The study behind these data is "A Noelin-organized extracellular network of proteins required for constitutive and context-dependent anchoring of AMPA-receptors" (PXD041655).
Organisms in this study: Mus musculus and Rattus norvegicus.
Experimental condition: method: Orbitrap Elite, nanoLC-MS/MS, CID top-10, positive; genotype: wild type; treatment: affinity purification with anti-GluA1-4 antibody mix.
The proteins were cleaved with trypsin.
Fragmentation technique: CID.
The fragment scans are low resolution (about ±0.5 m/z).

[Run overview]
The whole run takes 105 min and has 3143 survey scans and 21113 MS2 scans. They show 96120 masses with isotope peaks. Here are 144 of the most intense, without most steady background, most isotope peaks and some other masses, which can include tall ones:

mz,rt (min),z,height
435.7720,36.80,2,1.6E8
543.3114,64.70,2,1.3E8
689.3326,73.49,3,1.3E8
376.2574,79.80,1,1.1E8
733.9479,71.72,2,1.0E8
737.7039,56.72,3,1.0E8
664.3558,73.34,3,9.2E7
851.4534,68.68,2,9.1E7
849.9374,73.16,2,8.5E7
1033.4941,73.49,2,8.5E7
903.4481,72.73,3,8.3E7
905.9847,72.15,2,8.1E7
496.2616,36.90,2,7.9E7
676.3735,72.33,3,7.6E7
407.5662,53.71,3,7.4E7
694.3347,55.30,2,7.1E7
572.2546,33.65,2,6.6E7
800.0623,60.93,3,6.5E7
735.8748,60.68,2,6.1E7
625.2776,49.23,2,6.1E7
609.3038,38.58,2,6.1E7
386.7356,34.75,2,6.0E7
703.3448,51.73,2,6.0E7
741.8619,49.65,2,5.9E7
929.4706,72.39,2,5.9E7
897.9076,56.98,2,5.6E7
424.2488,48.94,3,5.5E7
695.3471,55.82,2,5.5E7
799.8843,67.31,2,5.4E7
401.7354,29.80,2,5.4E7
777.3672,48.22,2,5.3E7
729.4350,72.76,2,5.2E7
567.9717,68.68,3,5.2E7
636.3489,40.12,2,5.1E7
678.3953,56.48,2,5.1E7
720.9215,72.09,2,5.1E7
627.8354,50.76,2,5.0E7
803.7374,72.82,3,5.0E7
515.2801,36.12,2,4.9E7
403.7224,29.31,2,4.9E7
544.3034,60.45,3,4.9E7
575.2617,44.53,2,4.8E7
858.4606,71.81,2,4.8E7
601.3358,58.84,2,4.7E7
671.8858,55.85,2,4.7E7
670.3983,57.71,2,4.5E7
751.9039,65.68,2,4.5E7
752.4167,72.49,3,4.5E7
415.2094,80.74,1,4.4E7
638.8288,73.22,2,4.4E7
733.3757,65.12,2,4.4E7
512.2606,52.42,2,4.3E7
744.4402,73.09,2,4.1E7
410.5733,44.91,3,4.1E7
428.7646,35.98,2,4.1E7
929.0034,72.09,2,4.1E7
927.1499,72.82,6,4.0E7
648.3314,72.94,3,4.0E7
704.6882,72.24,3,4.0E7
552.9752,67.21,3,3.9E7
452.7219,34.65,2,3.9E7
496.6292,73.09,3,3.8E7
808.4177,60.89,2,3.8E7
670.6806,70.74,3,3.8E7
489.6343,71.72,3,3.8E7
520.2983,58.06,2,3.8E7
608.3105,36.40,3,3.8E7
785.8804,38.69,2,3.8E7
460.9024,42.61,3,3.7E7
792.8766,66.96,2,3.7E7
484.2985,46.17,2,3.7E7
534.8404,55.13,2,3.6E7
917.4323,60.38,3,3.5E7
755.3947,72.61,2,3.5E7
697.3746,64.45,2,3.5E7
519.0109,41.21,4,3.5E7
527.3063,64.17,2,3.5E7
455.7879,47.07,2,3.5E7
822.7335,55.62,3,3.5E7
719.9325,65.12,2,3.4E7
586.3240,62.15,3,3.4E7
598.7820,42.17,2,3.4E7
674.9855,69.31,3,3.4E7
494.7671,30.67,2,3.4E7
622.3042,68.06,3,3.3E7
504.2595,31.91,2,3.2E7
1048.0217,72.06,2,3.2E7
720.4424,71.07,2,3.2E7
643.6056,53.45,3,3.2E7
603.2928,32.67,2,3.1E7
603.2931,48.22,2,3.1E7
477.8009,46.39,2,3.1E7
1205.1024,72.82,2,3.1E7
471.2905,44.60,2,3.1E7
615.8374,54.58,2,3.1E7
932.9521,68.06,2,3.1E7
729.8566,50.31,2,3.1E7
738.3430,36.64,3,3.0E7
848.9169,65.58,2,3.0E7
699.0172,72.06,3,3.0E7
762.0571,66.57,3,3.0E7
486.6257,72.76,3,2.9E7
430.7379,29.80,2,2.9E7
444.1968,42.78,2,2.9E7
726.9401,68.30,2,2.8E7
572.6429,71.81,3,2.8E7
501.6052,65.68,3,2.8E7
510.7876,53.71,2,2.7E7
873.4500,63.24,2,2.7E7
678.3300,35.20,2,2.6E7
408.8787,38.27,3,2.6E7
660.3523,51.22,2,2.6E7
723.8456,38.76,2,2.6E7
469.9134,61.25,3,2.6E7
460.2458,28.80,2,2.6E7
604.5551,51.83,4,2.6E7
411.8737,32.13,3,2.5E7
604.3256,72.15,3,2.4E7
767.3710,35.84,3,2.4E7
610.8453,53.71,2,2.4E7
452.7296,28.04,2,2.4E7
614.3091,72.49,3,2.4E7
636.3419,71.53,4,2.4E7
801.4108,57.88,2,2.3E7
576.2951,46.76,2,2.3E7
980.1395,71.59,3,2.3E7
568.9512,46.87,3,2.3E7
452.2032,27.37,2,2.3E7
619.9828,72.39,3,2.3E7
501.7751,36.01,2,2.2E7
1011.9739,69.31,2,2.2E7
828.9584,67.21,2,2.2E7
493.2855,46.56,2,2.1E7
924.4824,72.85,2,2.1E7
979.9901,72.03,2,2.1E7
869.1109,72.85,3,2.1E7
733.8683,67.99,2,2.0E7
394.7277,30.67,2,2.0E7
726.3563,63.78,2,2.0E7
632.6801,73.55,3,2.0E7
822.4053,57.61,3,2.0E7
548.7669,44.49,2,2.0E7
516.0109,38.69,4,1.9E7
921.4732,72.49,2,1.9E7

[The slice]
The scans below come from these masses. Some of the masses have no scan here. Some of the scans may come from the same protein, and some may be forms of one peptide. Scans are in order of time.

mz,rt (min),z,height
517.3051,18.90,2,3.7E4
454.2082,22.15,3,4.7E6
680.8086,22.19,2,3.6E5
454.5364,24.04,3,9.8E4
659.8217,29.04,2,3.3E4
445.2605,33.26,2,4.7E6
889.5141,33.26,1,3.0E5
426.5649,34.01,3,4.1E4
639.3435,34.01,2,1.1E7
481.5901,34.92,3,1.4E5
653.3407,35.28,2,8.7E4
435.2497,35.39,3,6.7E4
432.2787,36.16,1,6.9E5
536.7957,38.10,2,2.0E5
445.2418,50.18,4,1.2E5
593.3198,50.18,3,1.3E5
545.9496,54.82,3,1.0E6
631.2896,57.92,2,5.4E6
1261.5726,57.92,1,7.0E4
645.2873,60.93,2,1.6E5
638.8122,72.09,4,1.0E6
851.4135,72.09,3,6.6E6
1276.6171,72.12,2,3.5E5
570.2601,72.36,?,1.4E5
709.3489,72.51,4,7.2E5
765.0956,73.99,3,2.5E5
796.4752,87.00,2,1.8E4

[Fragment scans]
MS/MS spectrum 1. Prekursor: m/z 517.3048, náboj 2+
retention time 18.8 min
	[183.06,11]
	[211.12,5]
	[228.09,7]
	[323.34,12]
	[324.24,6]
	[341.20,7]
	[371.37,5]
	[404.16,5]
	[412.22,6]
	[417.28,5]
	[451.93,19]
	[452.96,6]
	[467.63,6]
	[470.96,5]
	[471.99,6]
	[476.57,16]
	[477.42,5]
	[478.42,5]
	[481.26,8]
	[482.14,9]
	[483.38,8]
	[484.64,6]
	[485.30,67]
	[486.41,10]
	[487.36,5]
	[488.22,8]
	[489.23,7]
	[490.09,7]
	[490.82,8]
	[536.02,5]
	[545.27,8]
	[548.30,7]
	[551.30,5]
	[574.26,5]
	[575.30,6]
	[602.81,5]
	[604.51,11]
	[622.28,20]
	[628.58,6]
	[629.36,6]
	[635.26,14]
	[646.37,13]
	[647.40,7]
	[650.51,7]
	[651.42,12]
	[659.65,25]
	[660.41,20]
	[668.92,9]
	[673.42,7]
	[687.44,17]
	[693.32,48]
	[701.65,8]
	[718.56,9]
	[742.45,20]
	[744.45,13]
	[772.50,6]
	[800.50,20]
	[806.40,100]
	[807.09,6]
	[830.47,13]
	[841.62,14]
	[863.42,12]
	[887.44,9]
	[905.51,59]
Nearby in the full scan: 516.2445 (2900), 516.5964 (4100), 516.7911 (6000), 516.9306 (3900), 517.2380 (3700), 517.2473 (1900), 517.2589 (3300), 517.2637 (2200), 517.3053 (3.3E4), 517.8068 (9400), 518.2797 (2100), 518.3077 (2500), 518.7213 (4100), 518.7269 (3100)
Likeliest peptide: KVIAAM(ox)TVGK
Posterior probability: 0.75
Lower-ranked matches: KVIASMTVGK, 0.25
The evidence is split between these peptides.
From: AP-2 complex subunit beta (Ap2b1, Q9DBG3), if the peptide is right
Fragment ions (best match): 404.16 is y4, 551.30 is y5, 622.28 is y6, 693.32 is y7, 806.40 is y8, 905.51 is y9, 228.09 is b2, 341.20 is b3, 412.22 is b4, 830.47 is b8, 887.44 is b9, 211.12 is b2-17

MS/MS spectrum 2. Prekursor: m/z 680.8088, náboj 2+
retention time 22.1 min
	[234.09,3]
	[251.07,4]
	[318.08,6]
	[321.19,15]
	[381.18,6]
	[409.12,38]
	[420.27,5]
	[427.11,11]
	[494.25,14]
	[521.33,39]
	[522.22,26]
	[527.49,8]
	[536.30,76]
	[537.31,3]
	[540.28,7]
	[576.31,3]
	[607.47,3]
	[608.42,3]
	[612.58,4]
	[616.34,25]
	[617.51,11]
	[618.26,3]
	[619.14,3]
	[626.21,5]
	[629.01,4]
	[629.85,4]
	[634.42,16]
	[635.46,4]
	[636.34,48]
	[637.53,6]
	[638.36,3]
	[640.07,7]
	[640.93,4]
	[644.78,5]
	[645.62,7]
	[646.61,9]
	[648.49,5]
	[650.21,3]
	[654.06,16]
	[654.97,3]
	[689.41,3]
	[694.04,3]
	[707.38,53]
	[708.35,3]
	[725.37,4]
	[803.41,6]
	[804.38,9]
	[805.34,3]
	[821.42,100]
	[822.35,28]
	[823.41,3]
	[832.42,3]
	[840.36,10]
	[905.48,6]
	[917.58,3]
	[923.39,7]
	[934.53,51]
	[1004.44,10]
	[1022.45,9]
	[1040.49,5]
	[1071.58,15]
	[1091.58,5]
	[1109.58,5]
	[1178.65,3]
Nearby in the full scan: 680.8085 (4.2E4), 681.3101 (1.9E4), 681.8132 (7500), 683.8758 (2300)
Likeliest peptide: EC(cam)HLNADTVSSK
Posterior probability: 0.99
From: AP-2 complex subunit beta (Ap2b1, Q9DBG3)
Fragment ions: 234.09 is y2, 321.19 is y3, 420.27 is y4, 521.33 is y5, 636.34 is y6, 707.38 is y7, 821.42 is y8, 934.53 is y9, 1071.58 is y10, 536.30 is y10^2, 616.34 is y11^2, 427.11 is b3, 540.28 is b4, 725.37 is b6, 840.36 is b7, 1040.49 is b9, 618.26 is y6-18, 689.41 is y7-18, 803.41 is y8-18, 804.38 is y8-17, 917.58 is y9-17, 409.12 is b3-18, 923.39 is b8-18, 1022.45 is b9-18, 1109.58 is b10-18, 626.21 is a5, 637.53 is y6 13C, 805.34 is y8-17 13C

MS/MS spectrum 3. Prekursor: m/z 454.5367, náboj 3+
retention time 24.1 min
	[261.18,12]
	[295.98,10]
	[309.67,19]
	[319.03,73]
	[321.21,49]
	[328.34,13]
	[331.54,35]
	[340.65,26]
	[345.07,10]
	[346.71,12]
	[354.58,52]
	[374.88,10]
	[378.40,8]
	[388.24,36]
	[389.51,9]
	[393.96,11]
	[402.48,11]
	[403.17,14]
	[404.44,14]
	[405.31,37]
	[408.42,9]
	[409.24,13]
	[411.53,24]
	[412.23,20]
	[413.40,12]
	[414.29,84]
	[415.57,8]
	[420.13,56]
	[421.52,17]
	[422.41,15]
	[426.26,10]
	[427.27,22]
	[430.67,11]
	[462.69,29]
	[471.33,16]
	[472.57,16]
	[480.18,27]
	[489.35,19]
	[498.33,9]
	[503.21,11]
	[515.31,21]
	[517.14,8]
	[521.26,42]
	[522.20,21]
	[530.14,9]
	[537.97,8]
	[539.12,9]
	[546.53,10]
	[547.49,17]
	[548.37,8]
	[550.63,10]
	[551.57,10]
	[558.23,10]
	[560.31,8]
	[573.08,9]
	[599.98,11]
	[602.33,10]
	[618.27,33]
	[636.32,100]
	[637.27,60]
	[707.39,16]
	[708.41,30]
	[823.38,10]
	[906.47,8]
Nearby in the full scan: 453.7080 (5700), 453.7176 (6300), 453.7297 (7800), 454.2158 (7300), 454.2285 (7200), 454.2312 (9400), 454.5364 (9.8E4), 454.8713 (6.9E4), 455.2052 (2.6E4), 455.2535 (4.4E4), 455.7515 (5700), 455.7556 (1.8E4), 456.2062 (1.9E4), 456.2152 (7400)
Compared with scan 2, the neutral mass is about 0.99 Da heavier. The peaks in common include scan 2's y3, y4, y5, y6 and y7.
Likeliest peptide: EC(cam)HLN(deam)ADTVSSK
Posterior probability: 0.98
From: AP-2 complex subunit beta (Ap2b1, Q9DBG3)
Fragment ions: 321.21 is y3, 420.13 is y4, 521.26 is y5, 636.32 is y6, 319.03 is y6^2, 707.39 is y7, 328.34 is b5^2, 354.58 is y7^2 or b6-18^2

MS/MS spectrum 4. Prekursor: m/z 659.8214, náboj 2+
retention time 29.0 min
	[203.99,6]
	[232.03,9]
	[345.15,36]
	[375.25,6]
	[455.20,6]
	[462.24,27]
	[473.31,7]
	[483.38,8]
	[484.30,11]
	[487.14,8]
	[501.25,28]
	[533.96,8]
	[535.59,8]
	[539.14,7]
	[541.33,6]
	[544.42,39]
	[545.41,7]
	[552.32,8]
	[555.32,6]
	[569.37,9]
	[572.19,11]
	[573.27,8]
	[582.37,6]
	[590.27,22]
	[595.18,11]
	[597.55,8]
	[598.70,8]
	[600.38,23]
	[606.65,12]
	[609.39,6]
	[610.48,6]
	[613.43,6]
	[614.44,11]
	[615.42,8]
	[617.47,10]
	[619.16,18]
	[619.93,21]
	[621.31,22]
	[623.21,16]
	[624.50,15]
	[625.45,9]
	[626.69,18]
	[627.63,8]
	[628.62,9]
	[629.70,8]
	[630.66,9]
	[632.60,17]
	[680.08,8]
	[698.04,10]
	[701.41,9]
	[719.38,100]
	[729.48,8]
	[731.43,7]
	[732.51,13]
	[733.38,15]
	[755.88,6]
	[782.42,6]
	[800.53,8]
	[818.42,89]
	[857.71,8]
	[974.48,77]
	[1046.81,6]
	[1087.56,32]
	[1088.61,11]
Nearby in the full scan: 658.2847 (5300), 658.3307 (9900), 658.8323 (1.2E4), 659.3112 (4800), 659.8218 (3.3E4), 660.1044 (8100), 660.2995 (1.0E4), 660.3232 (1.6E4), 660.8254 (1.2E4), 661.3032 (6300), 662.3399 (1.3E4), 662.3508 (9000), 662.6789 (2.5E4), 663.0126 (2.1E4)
Likeliest peptide: C(cam)AIK(fo)VEQSAER
Posterior probability: 0.90
From: AP-2 complex subunit beta (Ap2b1, Q9DBG3) (or a close relative)
Fragment ions: 375.25 is y3, 462.24 is y4, 590.27 is y5, 719.38 is y6, 818.42 is y7, 974.48 is y8, 1087.56 is y9, 544.42 is y9^2, 232.03 is b2, 345.15 is b3, 501.25 is b4, 600.38 is b5, 729.48 is b6, 483.38 is b4-18, 484.30 is b4-17, 582.37 is b5-18, 203.99 is a2, 473.31 is a4, 701.41 is a6 or y6-18, 1088.61 is y9 13C

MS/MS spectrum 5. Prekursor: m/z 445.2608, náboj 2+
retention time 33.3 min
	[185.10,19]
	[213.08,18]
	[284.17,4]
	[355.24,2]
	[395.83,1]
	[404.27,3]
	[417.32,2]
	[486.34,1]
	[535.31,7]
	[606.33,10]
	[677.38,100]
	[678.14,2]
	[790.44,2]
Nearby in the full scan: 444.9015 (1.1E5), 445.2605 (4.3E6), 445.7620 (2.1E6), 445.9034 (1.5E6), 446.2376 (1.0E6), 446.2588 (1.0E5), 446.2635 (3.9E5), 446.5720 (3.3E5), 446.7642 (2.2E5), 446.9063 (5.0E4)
Likeliest peptide: VIAAMTVGK
Posterior probability: 0.99
From: AP-2 complex subunit beta (Ap2b1, Q9DBG3)
Fragment ions: 404.27 is y4, 535.31 is y5, 606.33 is y6, 677.38 is y7, 790.44 is y8, 213.08 is b2, 284.17 is b3, 355.24 is b4, 486.34 is b5, 185.10 is a2

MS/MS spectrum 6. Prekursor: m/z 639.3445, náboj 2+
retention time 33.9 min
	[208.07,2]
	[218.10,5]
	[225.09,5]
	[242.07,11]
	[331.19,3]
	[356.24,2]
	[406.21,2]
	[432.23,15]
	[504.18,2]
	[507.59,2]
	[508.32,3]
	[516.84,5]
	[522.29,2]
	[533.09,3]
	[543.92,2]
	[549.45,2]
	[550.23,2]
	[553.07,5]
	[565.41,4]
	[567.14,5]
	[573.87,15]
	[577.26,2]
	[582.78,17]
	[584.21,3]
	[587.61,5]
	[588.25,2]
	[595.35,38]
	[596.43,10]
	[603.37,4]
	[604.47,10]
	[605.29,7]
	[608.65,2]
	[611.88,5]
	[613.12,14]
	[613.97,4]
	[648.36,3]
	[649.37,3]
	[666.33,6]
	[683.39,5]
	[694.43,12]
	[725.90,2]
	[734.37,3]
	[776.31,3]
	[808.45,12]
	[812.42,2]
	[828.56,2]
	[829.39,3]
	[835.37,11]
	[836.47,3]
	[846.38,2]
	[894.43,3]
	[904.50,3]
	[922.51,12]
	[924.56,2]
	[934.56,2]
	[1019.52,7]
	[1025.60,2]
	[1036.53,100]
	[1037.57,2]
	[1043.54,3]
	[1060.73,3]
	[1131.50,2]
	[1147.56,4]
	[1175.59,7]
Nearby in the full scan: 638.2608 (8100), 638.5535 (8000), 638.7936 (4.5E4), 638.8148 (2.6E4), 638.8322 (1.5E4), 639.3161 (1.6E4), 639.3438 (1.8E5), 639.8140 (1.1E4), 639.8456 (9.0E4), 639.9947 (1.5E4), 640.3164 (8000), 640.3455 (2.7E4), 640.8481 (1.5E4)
Likeliest peptide: LQNNNVYTIAK
Posterior probability: 0.99
From: AP-2 complex subunit beta (Ap2b1, Q9DBG3)
Fragment ions: 218.10 is y2, 331.19 is y3, 432.23 is y4, 595.35 is y5, 694.43 is y6, 808.45 is y7, 922.51 is y8, 1036.53 is y9, 582.78 is y10^2, 242.07 is b2, 356.24 is b3, 584.21 is b5, 683.39 is b6, 846.38 is b7, 1131.50 is b10, 577.26 is y5-18, 904.50 is y8-18, 1019.52 is y9-17, 1147.56 is y10-17, 573.87 is y10-18^2, 225.09 is b2-17, 666.33 is b6-17, 829.39 is b7-17, 1043.54 is b9-17, 596.43 is y5 13C, 1037.57 is y9 13C

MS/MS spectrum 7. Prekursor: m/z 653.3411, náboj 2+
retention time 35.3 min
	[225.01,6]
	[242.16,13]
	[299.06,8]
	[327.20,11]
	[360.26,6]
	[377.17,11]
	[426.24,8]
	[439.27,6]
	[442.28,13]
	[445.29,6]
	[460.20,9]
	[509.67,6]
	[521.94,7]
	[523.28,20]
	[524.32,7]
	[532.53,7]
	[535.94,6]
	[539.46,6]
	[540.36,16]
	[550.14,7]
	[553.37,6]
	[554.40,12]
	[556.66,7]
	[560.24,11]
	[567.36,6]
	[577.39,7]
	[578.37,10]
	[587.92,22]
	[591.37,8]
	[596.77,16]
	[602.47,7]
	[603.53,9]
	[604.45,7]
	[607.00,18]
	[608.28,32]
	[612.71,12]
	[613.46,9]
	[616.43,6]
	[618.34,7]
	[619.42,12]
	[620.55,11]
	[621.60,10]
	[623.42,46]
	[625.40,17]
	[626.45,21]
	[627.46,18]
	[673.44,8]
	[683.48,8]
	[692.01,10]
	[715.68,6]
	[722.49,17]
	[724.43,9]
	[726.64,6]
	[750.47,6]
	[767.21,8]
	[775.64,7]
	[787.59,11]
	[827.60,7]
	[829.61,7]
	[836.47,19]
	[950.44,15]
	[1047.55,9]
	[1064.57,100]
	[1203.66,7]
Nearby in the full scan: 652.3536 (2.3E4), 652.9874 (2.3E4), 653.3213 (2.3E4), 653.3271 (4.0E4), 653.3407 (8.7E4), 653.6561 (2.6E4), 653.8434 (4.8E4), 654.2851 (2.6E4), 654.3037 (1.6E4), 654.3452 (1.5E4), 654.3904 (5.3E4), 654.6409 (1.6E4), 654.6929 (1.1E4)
Against scan 6, this peptide measures about 27.99 Da heavier. Recurring here: that scan's b2 and b6. Shifted by that mass: that scan's y4 to 460.20, y5 to 623.42, y6 to 722.49, y7 to 836.47, y8 to 950.44.
Likeliest peptide: LQNNNVYT(fo)IAK
Posterior probability: 0.85
From: AP-2 complex subunit beta (Ap2b1, Q9DBG3)
Fragment ions: 460.20 is y4, 623.42 is y5, 722.49 is y6, 836.47 is y7, 950.44 is y8, 1064.57 is y9, 596.77 is y10^2, 242.16 is b2, 683.48 is b6, 1047.55 is y9-17, 225.01 is b2-17, 567.36 is b5-17, 442.28 is a4 or y4-18

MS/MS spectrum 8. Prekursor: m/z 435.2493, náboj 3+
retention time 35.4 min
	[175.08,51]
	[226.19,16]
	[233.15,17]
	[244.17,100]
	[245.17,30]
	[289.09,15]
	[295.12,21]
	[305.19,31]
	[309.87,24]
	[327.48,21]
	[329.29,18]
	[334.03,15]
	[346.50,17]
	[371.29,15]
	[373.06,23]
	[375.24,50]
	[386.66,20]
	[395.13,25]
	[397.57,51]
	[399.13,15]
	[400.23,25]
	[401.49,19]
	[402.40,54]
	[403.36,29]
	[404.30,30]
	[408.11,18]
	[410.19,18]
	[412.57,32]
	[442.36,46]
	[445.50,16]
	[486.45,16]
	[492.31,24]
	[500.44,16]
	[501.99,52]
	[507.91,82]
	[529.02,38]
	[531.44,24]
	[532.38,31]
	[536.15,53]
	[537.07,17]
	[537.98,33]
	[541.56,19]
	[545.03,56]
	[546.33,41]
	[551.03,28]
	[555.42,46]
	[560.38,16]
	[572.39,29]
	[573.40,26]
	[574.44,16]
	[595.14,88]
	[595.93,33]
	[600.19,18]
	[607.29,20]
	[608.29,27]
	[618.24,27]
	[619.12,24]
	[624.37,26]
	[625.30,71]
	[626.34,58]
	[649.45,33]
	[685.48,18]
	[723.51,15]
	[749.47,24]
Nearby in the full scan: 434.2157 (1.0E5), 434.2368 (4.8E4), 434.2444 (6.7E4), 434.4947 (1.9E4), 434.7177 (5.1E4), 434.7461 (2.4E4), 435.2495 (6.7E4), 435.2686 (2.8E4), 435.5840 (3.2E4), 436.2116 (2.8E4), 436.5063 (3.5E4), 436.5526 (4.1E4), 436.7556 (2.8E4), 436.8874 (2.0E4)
Likeliest peptide: KSLLIGC(cam)QVTGK
Posterior probability: 0.99
From: ATP-sensitive inward rectifier potassium channel 10 (Kcnj10, Q9JM63)
Fragment ions: 305.19 is y3, 404.30 is y4, 532.38 is y5, 749.47 is y7, 375.24 is y7^2, 545.03 is y10^2, 329.29 is b3, 442.36 is b4, 555.42 is b5, 500.44 is b9^2, 551.03 is b10^2

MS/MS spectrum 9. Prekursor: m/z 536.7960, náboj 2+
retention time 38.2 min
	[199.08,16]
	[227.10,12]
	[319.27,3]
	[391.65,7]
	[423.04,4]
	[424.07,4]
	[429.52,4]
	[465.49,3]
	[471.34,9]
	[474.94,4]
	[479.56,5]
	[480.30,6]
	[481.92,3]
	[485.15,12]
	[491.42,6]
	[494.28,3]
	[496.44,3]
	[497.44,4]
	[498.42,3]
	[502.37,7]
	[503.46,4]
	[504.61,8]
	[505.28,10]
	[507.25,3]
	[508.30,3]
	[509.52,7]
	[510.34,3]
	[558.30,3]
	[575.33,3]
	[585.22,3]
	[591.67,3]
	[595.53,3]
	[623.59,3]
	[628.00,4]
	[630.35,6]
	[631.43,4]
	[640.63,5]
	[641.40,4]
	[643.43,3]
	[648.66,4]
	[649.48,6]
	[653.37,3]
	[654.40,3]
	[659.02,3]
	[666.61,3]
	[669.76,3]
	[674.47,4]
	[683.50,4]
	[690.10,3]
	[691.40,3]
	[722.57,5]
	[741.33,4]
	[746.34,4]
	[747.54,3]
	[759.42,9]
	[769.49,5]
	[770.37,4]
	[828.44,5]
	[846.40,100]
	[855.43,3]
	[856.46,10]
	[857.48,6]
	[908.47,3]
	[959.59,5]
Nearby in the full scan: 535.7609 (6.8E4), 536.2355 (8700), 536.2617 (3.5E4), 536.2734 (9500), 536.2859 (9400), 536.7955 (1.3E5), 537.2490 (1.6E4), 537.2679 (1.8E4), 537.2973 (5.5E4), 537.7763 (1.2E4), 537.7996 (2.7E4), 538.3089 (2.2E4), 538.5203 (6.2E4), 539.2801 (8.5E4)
Likeliest peptide: LLST(fo)DPVTAK
Posterior probability: 0.85
From: AP-2 complex subunit beta (Ap2b1, Q9DBG3)
Fragment ions: 319.27 is y3, 630.35 is y6, 759.42 is y7, 846.40 is y8, 959.59 is y9, 227.10 is b2, 558.30 is b5, 855.43 is b8, 741.33 is y7-18, 828.44 is y8-18, 471.34 is y9-18^2, 908.47 is b9-18, 199.08 is a2

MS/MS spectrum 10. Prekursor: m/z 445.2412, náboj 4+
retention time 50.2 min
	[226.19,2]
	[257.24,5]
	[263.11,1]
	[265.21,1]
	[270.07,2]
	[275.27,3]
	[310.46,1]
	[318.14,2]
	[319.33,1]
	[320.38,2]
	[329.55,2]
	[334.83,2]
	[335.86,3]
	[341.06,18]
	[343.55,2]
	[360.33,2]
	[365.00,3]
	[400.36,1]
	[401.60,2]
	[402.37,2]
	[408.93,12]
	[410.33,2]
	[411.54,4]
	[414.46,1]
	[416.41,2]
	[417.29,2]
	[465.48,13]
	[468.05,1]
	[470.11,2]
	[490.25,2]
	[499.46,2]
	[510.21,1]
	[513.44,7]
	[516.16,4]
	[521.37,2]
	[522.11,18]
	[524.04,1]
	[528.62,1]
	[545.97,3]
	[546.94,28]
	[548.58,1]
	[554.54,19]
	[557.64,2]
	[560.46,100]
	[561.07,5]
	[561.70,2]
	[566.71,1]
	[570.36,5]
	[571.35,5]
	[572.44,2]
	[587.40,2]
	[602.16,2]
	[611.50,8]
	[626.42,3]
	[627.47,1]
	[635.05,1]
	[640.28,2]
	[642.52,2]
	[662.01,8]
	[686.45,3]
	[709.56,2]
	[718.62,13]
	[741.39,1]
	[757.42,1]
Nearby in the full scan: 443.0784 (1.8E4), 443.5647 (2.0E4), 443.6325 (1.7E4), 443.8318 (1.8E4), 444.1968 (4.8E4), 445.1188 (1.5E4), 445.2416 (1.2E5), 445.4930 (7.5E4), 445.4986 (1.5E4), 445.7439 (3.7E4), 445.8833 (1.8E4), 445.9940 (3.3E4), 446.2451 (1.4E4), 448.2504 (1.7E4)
Likeliest peptide: VDKITEYLC(pam)EPLRK
Posterior probability: 0.90
From: AP-2 complex subunit beta (Ap2b1, Q9DBG3) (or a close relative)
Fragment ions: 416.41 is y3, 513.44 is y4, 257.24 is y4^2, 642.52 is y5, 408.93 is y6^2, 465.48 is y7^2, 546.94 is y8^2, 611.50 is y9^2, 662.01 is y10^2, 718.62 is y11^2, 522.11 is y12^3, 686.45 is b6, 554.54 is y13-18^3

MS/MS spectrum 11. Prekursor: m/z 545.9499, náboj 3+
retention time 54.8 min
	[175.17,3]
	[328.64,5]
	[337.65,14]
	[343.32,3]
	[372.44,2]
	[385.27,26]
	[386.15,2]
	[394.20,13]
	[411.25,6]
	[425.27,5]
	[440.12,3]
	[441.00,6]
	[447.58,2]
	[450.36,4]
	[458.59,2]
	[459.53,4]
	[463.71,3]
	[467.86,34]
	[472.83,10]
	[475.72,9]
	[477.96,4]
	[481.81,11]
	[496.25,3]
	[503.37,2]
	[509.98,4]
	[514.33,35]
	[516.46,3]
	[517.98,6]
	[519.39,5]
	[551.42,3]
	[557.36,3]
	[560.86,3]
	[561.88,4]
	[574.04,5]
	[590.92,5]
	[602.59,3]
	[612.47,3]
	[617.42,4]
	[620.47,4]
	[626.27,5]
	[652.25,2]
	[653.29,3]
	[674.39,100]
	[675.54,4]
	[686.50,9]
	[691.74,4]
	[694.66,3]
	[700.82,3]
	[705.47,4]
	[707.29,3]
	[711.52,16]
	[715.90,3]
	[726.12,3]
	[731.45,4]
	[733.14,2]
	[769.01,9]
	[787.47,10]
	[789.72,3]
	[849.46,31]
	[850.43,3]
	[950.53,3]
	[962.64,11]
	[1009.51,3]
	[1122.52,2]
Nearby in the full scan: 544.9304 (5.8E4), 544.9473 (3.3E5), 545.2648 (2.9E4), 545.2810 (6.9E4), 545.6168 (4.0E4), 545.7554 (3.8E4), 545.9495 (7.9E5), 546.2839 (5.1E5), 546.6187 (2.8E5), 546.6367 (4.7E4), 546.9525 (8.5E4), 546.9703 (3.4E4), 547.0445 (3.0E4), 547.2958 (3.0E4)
Compared with scan 10, this peptide measures about 142.11 Da lighter. Recurring here: scan 10's b6. Shifted by that mass, divided by the ion's charge: that scan's y6^2 to 337.65 (y5^2 here), y7^2 to 394.20 (y6^2 here), y8^2 to 475.72 (y7^2 here), y10^2 to 590.92 (y9^2 here).
Likeliest peptide: VDKITEYLC(cam)EPLR
Posterior probability: 0.99
From: AP-2 complex subunit beta (Ap2b1, Q9DBG3) (or a close relative)
Fragment ions: 175.17 is y1, 385.27 is y3, 514.33 is y4, 674.39 is y5, 337.65 is y5^2, 787.47 is y6, 394.20 is y6^2, 950.53 is y7, 475.72 is y7^2, 590.92 is y9^2, 711.52 is y11^2, 769.01 is y12^2, 343.32 is b3, 557.36 is b5, 686.50 is b6, 849.46 is b7, 425.27 is b7^2, 962.64 is b8, 481.81 is b8^2, 1122.52 is b9, 561.88 is b9^2, 731.45 is b12^2, 472.83 is b8-18^2, 386.15 is y3 13C, 675.54 is y5 13C, 850.43 is b7 13C

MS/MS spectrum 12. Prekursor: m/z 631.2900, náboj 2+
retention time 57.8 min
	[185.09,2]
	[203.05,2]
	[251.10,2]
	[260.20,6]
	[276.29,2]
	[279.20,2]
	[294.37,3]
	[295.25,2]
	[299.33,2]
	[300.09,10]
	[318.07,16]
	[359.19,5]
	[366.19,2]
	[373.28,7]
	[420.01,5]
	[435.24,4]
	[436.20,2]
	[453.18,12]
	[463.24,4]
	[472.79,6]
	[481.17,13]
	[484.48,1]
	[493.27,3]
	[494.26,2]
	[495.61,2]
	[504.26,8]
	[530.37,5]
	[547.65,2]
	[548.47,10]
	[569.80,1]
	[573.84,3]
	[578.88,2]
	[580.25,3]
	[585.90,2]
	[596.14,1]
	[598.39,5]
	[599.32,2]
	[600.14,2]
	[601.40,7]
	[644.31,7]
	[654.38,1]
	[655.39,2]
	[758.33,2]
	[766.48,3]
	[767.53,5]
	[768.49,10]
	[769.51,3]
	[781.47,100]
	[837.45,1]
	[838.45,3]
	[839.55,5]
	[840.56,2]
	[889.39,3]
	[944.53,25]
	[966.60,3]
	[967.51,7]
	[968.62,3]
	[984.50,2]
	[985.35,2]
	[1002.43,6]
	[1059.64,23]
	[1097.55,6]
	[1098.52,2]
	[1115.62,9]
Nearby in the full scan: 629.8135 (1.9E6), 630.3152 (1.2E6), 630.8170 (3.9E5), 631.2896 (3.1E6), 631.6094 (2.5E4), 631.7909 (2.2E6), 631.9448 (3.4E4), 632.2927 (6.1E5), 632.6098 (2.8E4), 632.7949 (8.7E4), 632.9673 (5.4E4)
Likeliest peptide: DSDYYNMLLK
Posterior probability: 0.99
From: AP-2 complex subunit beta (Ap2b1, Q9DBG3)
Fragment ions: 260.20 is y2, 373.28 is y3, 504.26 is y4, 781.47 is y6, 944.53 is y7, 472.79 is y7^2, 1059.64 is y8, 530.37 is y8^2, 573.84 is y9^2, 203.05 is b2, 318.07 is b3, 481.17 is b4, 644.31 is b5, 758.33 is b6, 889.39 is b7, 1002.43 is b8, 1115.62 is b9, 601.40 is y5-17, 185.09 is b2-18, 300.09 is b3-18, 463.24 is b4-18, 1097.55 is b9-18, 453.18 is a4

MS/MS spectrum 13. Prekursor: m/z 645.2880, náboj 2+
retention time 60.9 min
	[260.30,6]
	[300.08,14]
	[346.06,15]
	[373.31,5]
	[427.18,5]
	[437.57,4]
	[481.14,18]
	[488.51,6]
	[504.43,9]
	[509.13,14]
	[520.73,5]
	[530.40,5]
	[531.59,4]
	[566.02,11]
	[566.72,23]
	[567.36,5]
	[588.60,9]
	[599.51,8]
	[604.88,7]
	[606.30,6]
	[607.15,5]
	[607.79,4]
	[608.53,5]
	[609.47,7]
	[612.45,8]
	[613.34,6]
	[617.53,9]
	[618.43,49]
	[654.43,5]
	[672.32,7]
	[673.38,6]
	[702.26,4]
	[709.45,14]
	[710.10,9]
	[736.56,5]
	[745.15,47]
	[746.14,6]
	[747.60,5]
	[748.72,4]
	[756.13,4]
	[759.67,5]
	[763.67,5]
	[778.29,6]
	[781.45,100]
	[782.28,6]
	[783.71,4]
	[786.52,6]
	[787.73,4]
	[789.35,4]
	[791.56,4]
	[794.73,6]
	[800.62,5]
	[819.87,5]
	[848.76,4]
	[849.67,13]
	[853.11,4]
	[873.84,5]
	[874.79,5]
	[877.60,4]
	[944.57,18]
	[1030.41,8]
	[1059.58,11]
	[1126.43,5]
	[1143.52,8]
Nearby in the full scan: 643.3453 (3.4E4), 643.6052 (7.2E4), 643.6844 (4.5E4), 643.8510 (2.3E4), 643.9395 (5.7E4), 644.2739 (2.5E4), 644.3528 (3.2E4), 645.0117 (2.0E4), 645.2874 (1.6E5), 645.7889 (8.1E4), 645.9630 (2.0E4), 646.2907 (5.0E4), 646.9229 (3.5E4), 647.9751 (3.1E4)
Against scan 12, the neutral mass is about 28.00 Da heavier. Shared peaks include that scan's y2, y3, y4, y6, y7, y8 and y8^2. Moved by the same mass: scan 12's b3 to 346.06, b4 to 509.13, b5 to 672.32, b8 to 1030.41, b9 to 1143.52.
Likeliest peptide: (fo)-DSDYYNMLLK
Posterior probability: 0.65
Lower-ranked matches: DS(fo)DYYNMLLK, 0.25
The doubt is over which residue is modified.
From: AP-2 complex subunit beta (Ap2b1, Q9DBG3)
Fragment ions (best match): 260.30 is y2, 373.31 is y3, 504.43 is y4, 618.43 is y5, 781.45 is y6, 944.57 is y7, 1059.58 is y8, 530.40 is y8^2, 346.06 is b3, 509.13 is b4, 672.32 is b5, 1030.41 is b8, 1143.52 is b9, 1126.43 is b9-17, 481.14 is a4, 782.28 is y6 13C

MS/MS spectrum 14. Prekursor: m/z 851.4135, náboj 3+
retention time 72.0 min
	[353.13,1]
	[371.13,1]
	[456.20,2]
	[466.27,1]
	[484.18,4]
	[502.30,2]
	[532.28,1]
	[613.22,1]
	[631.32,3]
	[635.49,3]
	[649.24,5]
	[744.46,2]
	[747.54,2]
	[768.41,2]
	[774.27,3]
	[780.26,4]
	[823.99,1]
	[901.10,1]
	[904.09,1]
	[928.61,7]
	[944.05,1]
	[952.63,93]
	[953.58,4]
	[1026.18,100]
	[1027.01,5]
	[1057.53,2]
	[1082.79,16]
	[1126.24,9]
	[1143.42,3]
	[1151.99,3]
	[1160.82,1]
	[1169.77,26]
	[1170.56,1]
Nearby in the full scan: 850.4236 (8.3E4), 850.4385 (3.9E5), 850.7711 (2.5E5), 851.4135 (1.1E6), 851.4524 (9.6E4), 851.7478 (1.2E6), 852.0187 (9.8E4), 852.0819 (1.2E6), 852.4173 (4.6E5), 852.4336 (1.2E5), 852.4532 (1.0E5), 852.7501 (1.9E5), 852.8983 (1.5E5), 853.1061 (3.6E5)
Likeliest peptide: DVSSLFPDVVNC(cam)MQTDNLELKK
Posterior probability: 0.90
From: AP-2 complex subunit beta (Ap2b1, Q9DBG3)
Fragment ions: 952.63 is y16^2, 635.49 is y16^3, 1026.18 is y17^2, 1082.79 is y18^2, 1126.24 is y19^2, 1169.77 is y20^2, 780.26 is y20^3, 502.30 is b5, 649.24 is b6, 484.18 is b5-18, 631.32 is b6-18

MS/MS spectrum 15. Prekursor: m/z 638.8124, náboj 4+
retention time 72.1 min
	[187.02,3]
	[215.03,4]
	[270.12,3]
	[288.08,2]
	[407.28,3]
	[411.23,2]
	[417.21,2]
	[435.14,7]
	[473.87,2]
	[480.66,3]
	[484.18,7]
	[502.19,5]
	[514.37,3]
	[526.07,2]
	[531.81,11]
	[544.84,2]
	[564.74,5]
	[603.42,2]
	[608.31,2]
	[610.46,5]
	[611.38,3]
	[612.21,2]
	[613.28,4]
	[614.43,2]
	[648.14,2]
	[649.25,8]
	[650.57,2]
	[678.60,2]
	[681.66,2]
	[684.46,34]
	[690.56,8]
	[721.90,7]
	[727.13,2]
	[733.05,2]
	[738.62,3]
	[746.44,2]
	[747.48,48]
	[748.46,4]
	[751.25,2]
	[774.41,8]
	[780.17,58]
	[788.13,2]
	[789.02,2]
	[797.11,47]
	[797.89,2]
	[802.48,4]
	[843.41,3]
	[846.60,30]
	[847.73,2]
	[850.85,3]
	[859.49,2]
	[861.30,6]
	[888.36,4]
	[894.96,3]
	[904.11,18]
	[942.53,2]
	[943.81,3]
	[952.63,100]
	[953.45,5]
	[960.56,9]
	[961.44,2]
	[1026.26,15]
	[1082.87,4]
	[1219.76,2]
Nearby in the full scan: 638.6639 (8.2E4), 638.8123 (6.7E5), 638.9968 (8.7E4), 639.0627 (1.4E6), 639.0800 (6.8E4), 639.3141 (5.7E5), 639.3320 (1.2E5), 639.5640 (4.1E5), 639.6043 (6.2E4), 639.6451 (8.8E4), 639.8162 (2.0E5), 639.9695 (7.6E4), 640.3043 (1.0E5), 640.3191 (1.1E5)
Same neutral mass as scan 14, at another charge and at about the same time. The peaks in common include that scan's b5, b6, y16^2, y17^2 and y20^3.
Likeliest peptide: DVSSLFPDVVNC(cam)MQTDNLELKK
Posterior probability: 0.99
From: AP-2 complex subunit beta (Ap2b1, Q9DBG3)
Fragment ions: 610.46 is y10^2, 690.56 is y11^2, 747.48 is y12^2, 531.81 is y13^3, 846.60 is y14^2, 904.11 is y15^2, 952.63 is y16^2, 1026.26 is y17^2, 684.46 is y17^3, 780.17 is y20^3, 215.03 is b2, 502.19 is b5, 649.25 is b6, 746.44 is b7, 861.30 is b8, 733.05 is b13^2, 613.28 is y5-17, 484.18 is b5-18, 843.41 is b8-18, 187.02 is a2, 797.11 is y13^2 or b14^2, 960.56 is y8 or b9, 614.43 is y5-17 13C

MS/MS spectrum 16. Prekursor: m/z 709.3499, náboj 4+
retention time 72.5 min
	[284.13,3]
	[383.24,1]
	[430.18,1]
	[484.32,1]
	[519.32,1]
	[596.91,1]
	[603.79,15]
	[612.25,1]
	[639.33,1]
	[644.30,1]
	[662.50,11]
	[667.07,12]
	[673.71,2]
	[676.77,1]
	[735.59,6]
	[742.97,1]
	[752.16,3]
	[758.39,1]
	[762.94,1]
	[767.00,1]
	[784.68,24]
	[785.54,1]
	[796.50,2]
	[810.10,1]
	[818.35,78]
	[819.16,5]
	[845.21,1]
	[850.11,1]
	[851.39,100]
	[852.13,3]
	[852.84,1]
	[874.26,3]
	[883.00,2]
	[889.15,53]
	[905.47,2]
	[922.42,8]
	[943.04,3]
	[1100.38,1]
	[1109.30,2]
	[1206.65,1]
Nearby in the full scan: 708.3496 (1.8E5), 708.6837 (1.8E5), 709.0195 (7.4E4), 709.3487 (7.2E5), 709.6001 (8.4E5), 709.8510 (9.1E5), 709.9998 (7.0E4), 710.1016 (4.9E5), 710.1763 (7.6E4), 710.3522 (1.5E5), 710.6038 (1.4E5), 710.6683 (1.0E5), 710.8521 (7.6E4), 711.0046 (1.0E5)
Likeliest peptide: GLIVTFDADRDEDAVFHDISVAVDSK
Posterior probability: 0.99
From: Adenylate kinase isoenzyme 5 (Ak5, Q920P5)
Fragment ions: 818.35 is y8, 752.16 is y14^2, 735.59 is y20^3, 784.68 is y21^3, 851.39 is y23^3, 889.15 is y24^3, 284.13 is b3, 667.07 is b12^2, 796.50 is b22^3, 819.16 is y8 13C

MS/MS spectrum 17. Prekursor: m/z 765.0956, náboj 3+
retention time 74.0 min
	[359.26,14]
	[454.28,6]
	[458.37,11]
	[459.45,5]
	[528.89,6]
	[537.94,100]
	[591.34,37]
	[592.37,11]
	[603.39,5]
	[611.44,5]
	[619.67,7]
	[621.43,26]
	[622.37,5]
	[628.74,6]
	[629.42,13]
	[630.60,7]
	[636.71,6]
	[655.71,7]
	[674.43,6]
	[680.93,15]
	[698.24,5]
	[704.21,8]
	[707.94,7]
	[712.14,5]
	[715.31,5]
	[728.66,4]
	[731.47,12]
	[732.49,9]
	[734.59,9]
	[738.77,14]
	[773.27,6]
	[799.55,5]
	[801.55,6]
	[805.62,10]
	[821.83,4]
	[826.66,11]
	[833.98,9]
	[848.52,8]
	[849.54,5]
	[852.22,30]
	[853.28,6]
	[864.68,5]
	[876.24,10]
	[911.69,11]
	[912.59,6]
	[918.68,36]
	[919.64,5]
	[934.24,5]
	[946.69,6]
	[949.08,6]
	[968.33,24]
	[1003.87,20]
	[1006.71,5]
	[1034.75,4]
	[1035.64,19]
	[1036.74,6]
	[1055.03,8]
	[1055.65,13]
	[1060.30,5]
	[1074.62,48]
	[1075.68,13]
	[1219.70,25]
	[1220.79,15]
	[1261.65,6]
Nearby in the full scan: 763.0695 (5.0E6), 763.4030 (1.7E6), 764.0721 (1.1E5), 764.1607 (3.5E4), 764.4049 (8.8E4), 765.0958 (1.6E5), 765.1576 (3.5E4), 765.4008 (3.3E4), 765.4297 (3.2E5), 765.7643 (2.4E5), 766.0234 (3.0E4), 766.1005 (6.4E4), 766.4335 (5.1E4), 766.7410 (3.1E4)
Likeliest peptide: LAPPLVTLLS(fo)GEPEVQYVALR
Posterior probability: 0.65
Lower-ranked matches: LAPPLVT(fo)LLSGEPEVQYVALR, 0.15
The doubt is over which residue is modified.
From: AP-2 complex subunit beta (Ap2b1, Q9DBG3), if the peptide is right
Fragment ions (best match): 359.26 is y3, 458.37 is y4, 621.43 is y5, 848.52 is y7, 1074.62 is y9, 537.94 is y9^2, 801.55 is y14^2, 852.22 is y15^2, 1006.71 is y18^2, 1055.03 is y19^2, 591.34 is b6, 805.62 is b8, 1219.70 is b12, 968.33 is b18^2, 1003.87 is b19^2, 1060.30 is b20^2, 603.39 is y5-18, 731.47 is y6-18, 949.08 is y17-18^2, 674.43 is b7-18, 918.68 is b9 or b17^2, 592.37 is b6 13C, 622.37 is y5 13C, 849.54 is y7 13C, 1075.68 is y9 13C, 1220.79 is b12 13C

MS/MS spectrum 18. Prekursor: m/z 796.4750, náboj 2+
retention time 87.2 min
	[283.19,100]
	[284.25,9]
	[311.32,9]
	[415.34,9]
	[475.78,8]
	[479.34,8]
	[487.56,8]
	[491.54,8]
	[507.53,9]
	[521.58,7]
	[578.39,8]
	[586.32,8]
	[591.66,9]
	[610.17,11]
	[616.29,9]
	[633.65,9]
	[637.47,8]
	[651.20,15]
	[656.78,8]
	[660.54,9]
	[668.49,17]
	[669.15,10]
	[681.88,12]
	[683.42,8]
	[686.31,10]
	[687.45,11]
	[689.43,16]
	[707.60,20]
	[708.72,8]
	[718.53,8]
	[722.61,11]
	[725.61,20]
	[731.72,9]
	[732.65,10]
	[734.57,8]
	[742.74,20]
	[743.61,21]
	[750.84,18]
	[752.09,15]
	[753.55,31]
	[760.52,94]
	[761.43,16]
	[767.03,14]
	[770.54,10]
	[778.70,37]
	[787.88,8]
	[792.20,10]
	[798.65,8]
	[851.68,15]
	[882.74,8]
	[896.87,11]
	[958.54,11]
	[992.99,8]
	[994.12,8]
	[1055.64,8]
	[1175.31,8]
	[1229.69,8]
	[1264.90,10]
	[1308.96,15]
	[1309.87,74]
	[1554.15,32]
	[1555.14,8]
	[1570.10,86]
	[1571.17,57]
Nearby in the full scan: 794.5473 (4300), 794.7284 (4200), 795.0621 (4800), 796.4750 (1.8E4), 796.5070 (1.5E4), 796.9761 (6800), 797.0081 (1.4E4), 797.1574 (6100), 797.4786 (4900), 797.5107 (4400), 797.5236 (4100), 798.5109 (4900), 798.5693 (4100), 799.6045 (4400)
Likeliest peptide: unidentified

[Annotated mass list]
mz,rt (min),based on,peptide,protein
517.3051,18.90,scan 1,KVIAAM(ox)TVGK (uncertain),"Ap2b1, if the peptide is right"
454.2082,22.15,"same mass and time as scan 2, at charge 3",EC(cam)HLNADTVSSK,Ap2b1
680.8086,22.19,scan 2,EC(cam)HLNADTVSSK,Ap2b1
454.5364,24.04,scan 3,EC(cam)HLN(deam)ADTVSSK,Ap2b1
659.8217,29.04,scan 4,C(cam)AIK(fo)VEQSAER,Ap2b1 (or a close relative)
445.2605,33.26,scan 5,VIAAMTVGK,Ap2b1
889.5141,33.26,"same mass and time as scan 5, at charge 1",VIAAMTVGK,Ap2b1
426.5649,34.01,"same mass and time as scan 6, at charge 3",LQNNNVYTIAK,Ap2b1
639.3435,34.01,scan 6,LQNNNVYTIAK,Ap2b1
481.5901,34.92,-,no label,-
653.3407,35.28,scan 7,LQNNNVYT(fo)IAK,Ap2b1
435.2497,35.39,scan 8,KSLLIGC(cam)QVTGK,Kcnj10
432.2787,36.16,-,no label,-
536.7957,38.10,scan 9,LLST(fo)DPVTAK,Ap2b1
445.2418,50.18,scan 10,VDKITEYLC(pam)EPLRK,Ap2b1 (or a close relative)
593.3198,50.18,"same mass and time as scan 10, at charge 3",VDKITEYLC(pam)EPLRK,Ap2b1 (or a close relative)
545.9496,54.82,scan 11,VDKITEYLC(cam)EPLR,Ap2b1 (or a close relative)
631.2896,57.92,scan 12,DSDYYNMLLK,Ap2b1
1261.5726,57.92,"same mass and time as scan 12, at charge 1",DSDYYNMLLK,Ap2b1
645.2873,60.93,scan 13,(fo)-DSDYYNMLLK (site uncertain),Ap2b1
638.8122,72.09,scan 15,DVSSLFPDVVNC(cam)MQTDNLELKK,Ap2b1
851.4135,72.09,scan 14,DVSSLFPDVVNC(cam)MQTDNLELKK,Ap2b1
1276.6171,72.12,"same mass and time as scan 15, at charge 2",DVSSLFPDVVNC(cam)MQTDNLELKK,Ap2b1
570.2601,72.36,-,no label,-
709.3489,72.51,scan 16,GLIVTFDADRDEDAVFHDISVAVDSK,Ak5
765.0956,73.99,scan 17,LAPPLVTLLS(fo)GEPEVQYVALR (uncertain),"Ap2b1, if the peptide is right"
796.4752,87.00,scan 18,no label,-

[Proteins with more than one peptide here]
- Scans 2, 3, 4, 5, 6, 7, 9, 10, 11, 12, 13, 14 and 15: 9 peptides of AP-2 complex subunit beta (Ap2b1, Q9DBG3). These scans cover residues 37-67, 115-128, 273-282, 380-390, 529-538 and 856-878 of its 937 residues. 3 of the peptides could also come from a close relative. Scans 1 and 17 may belong here too.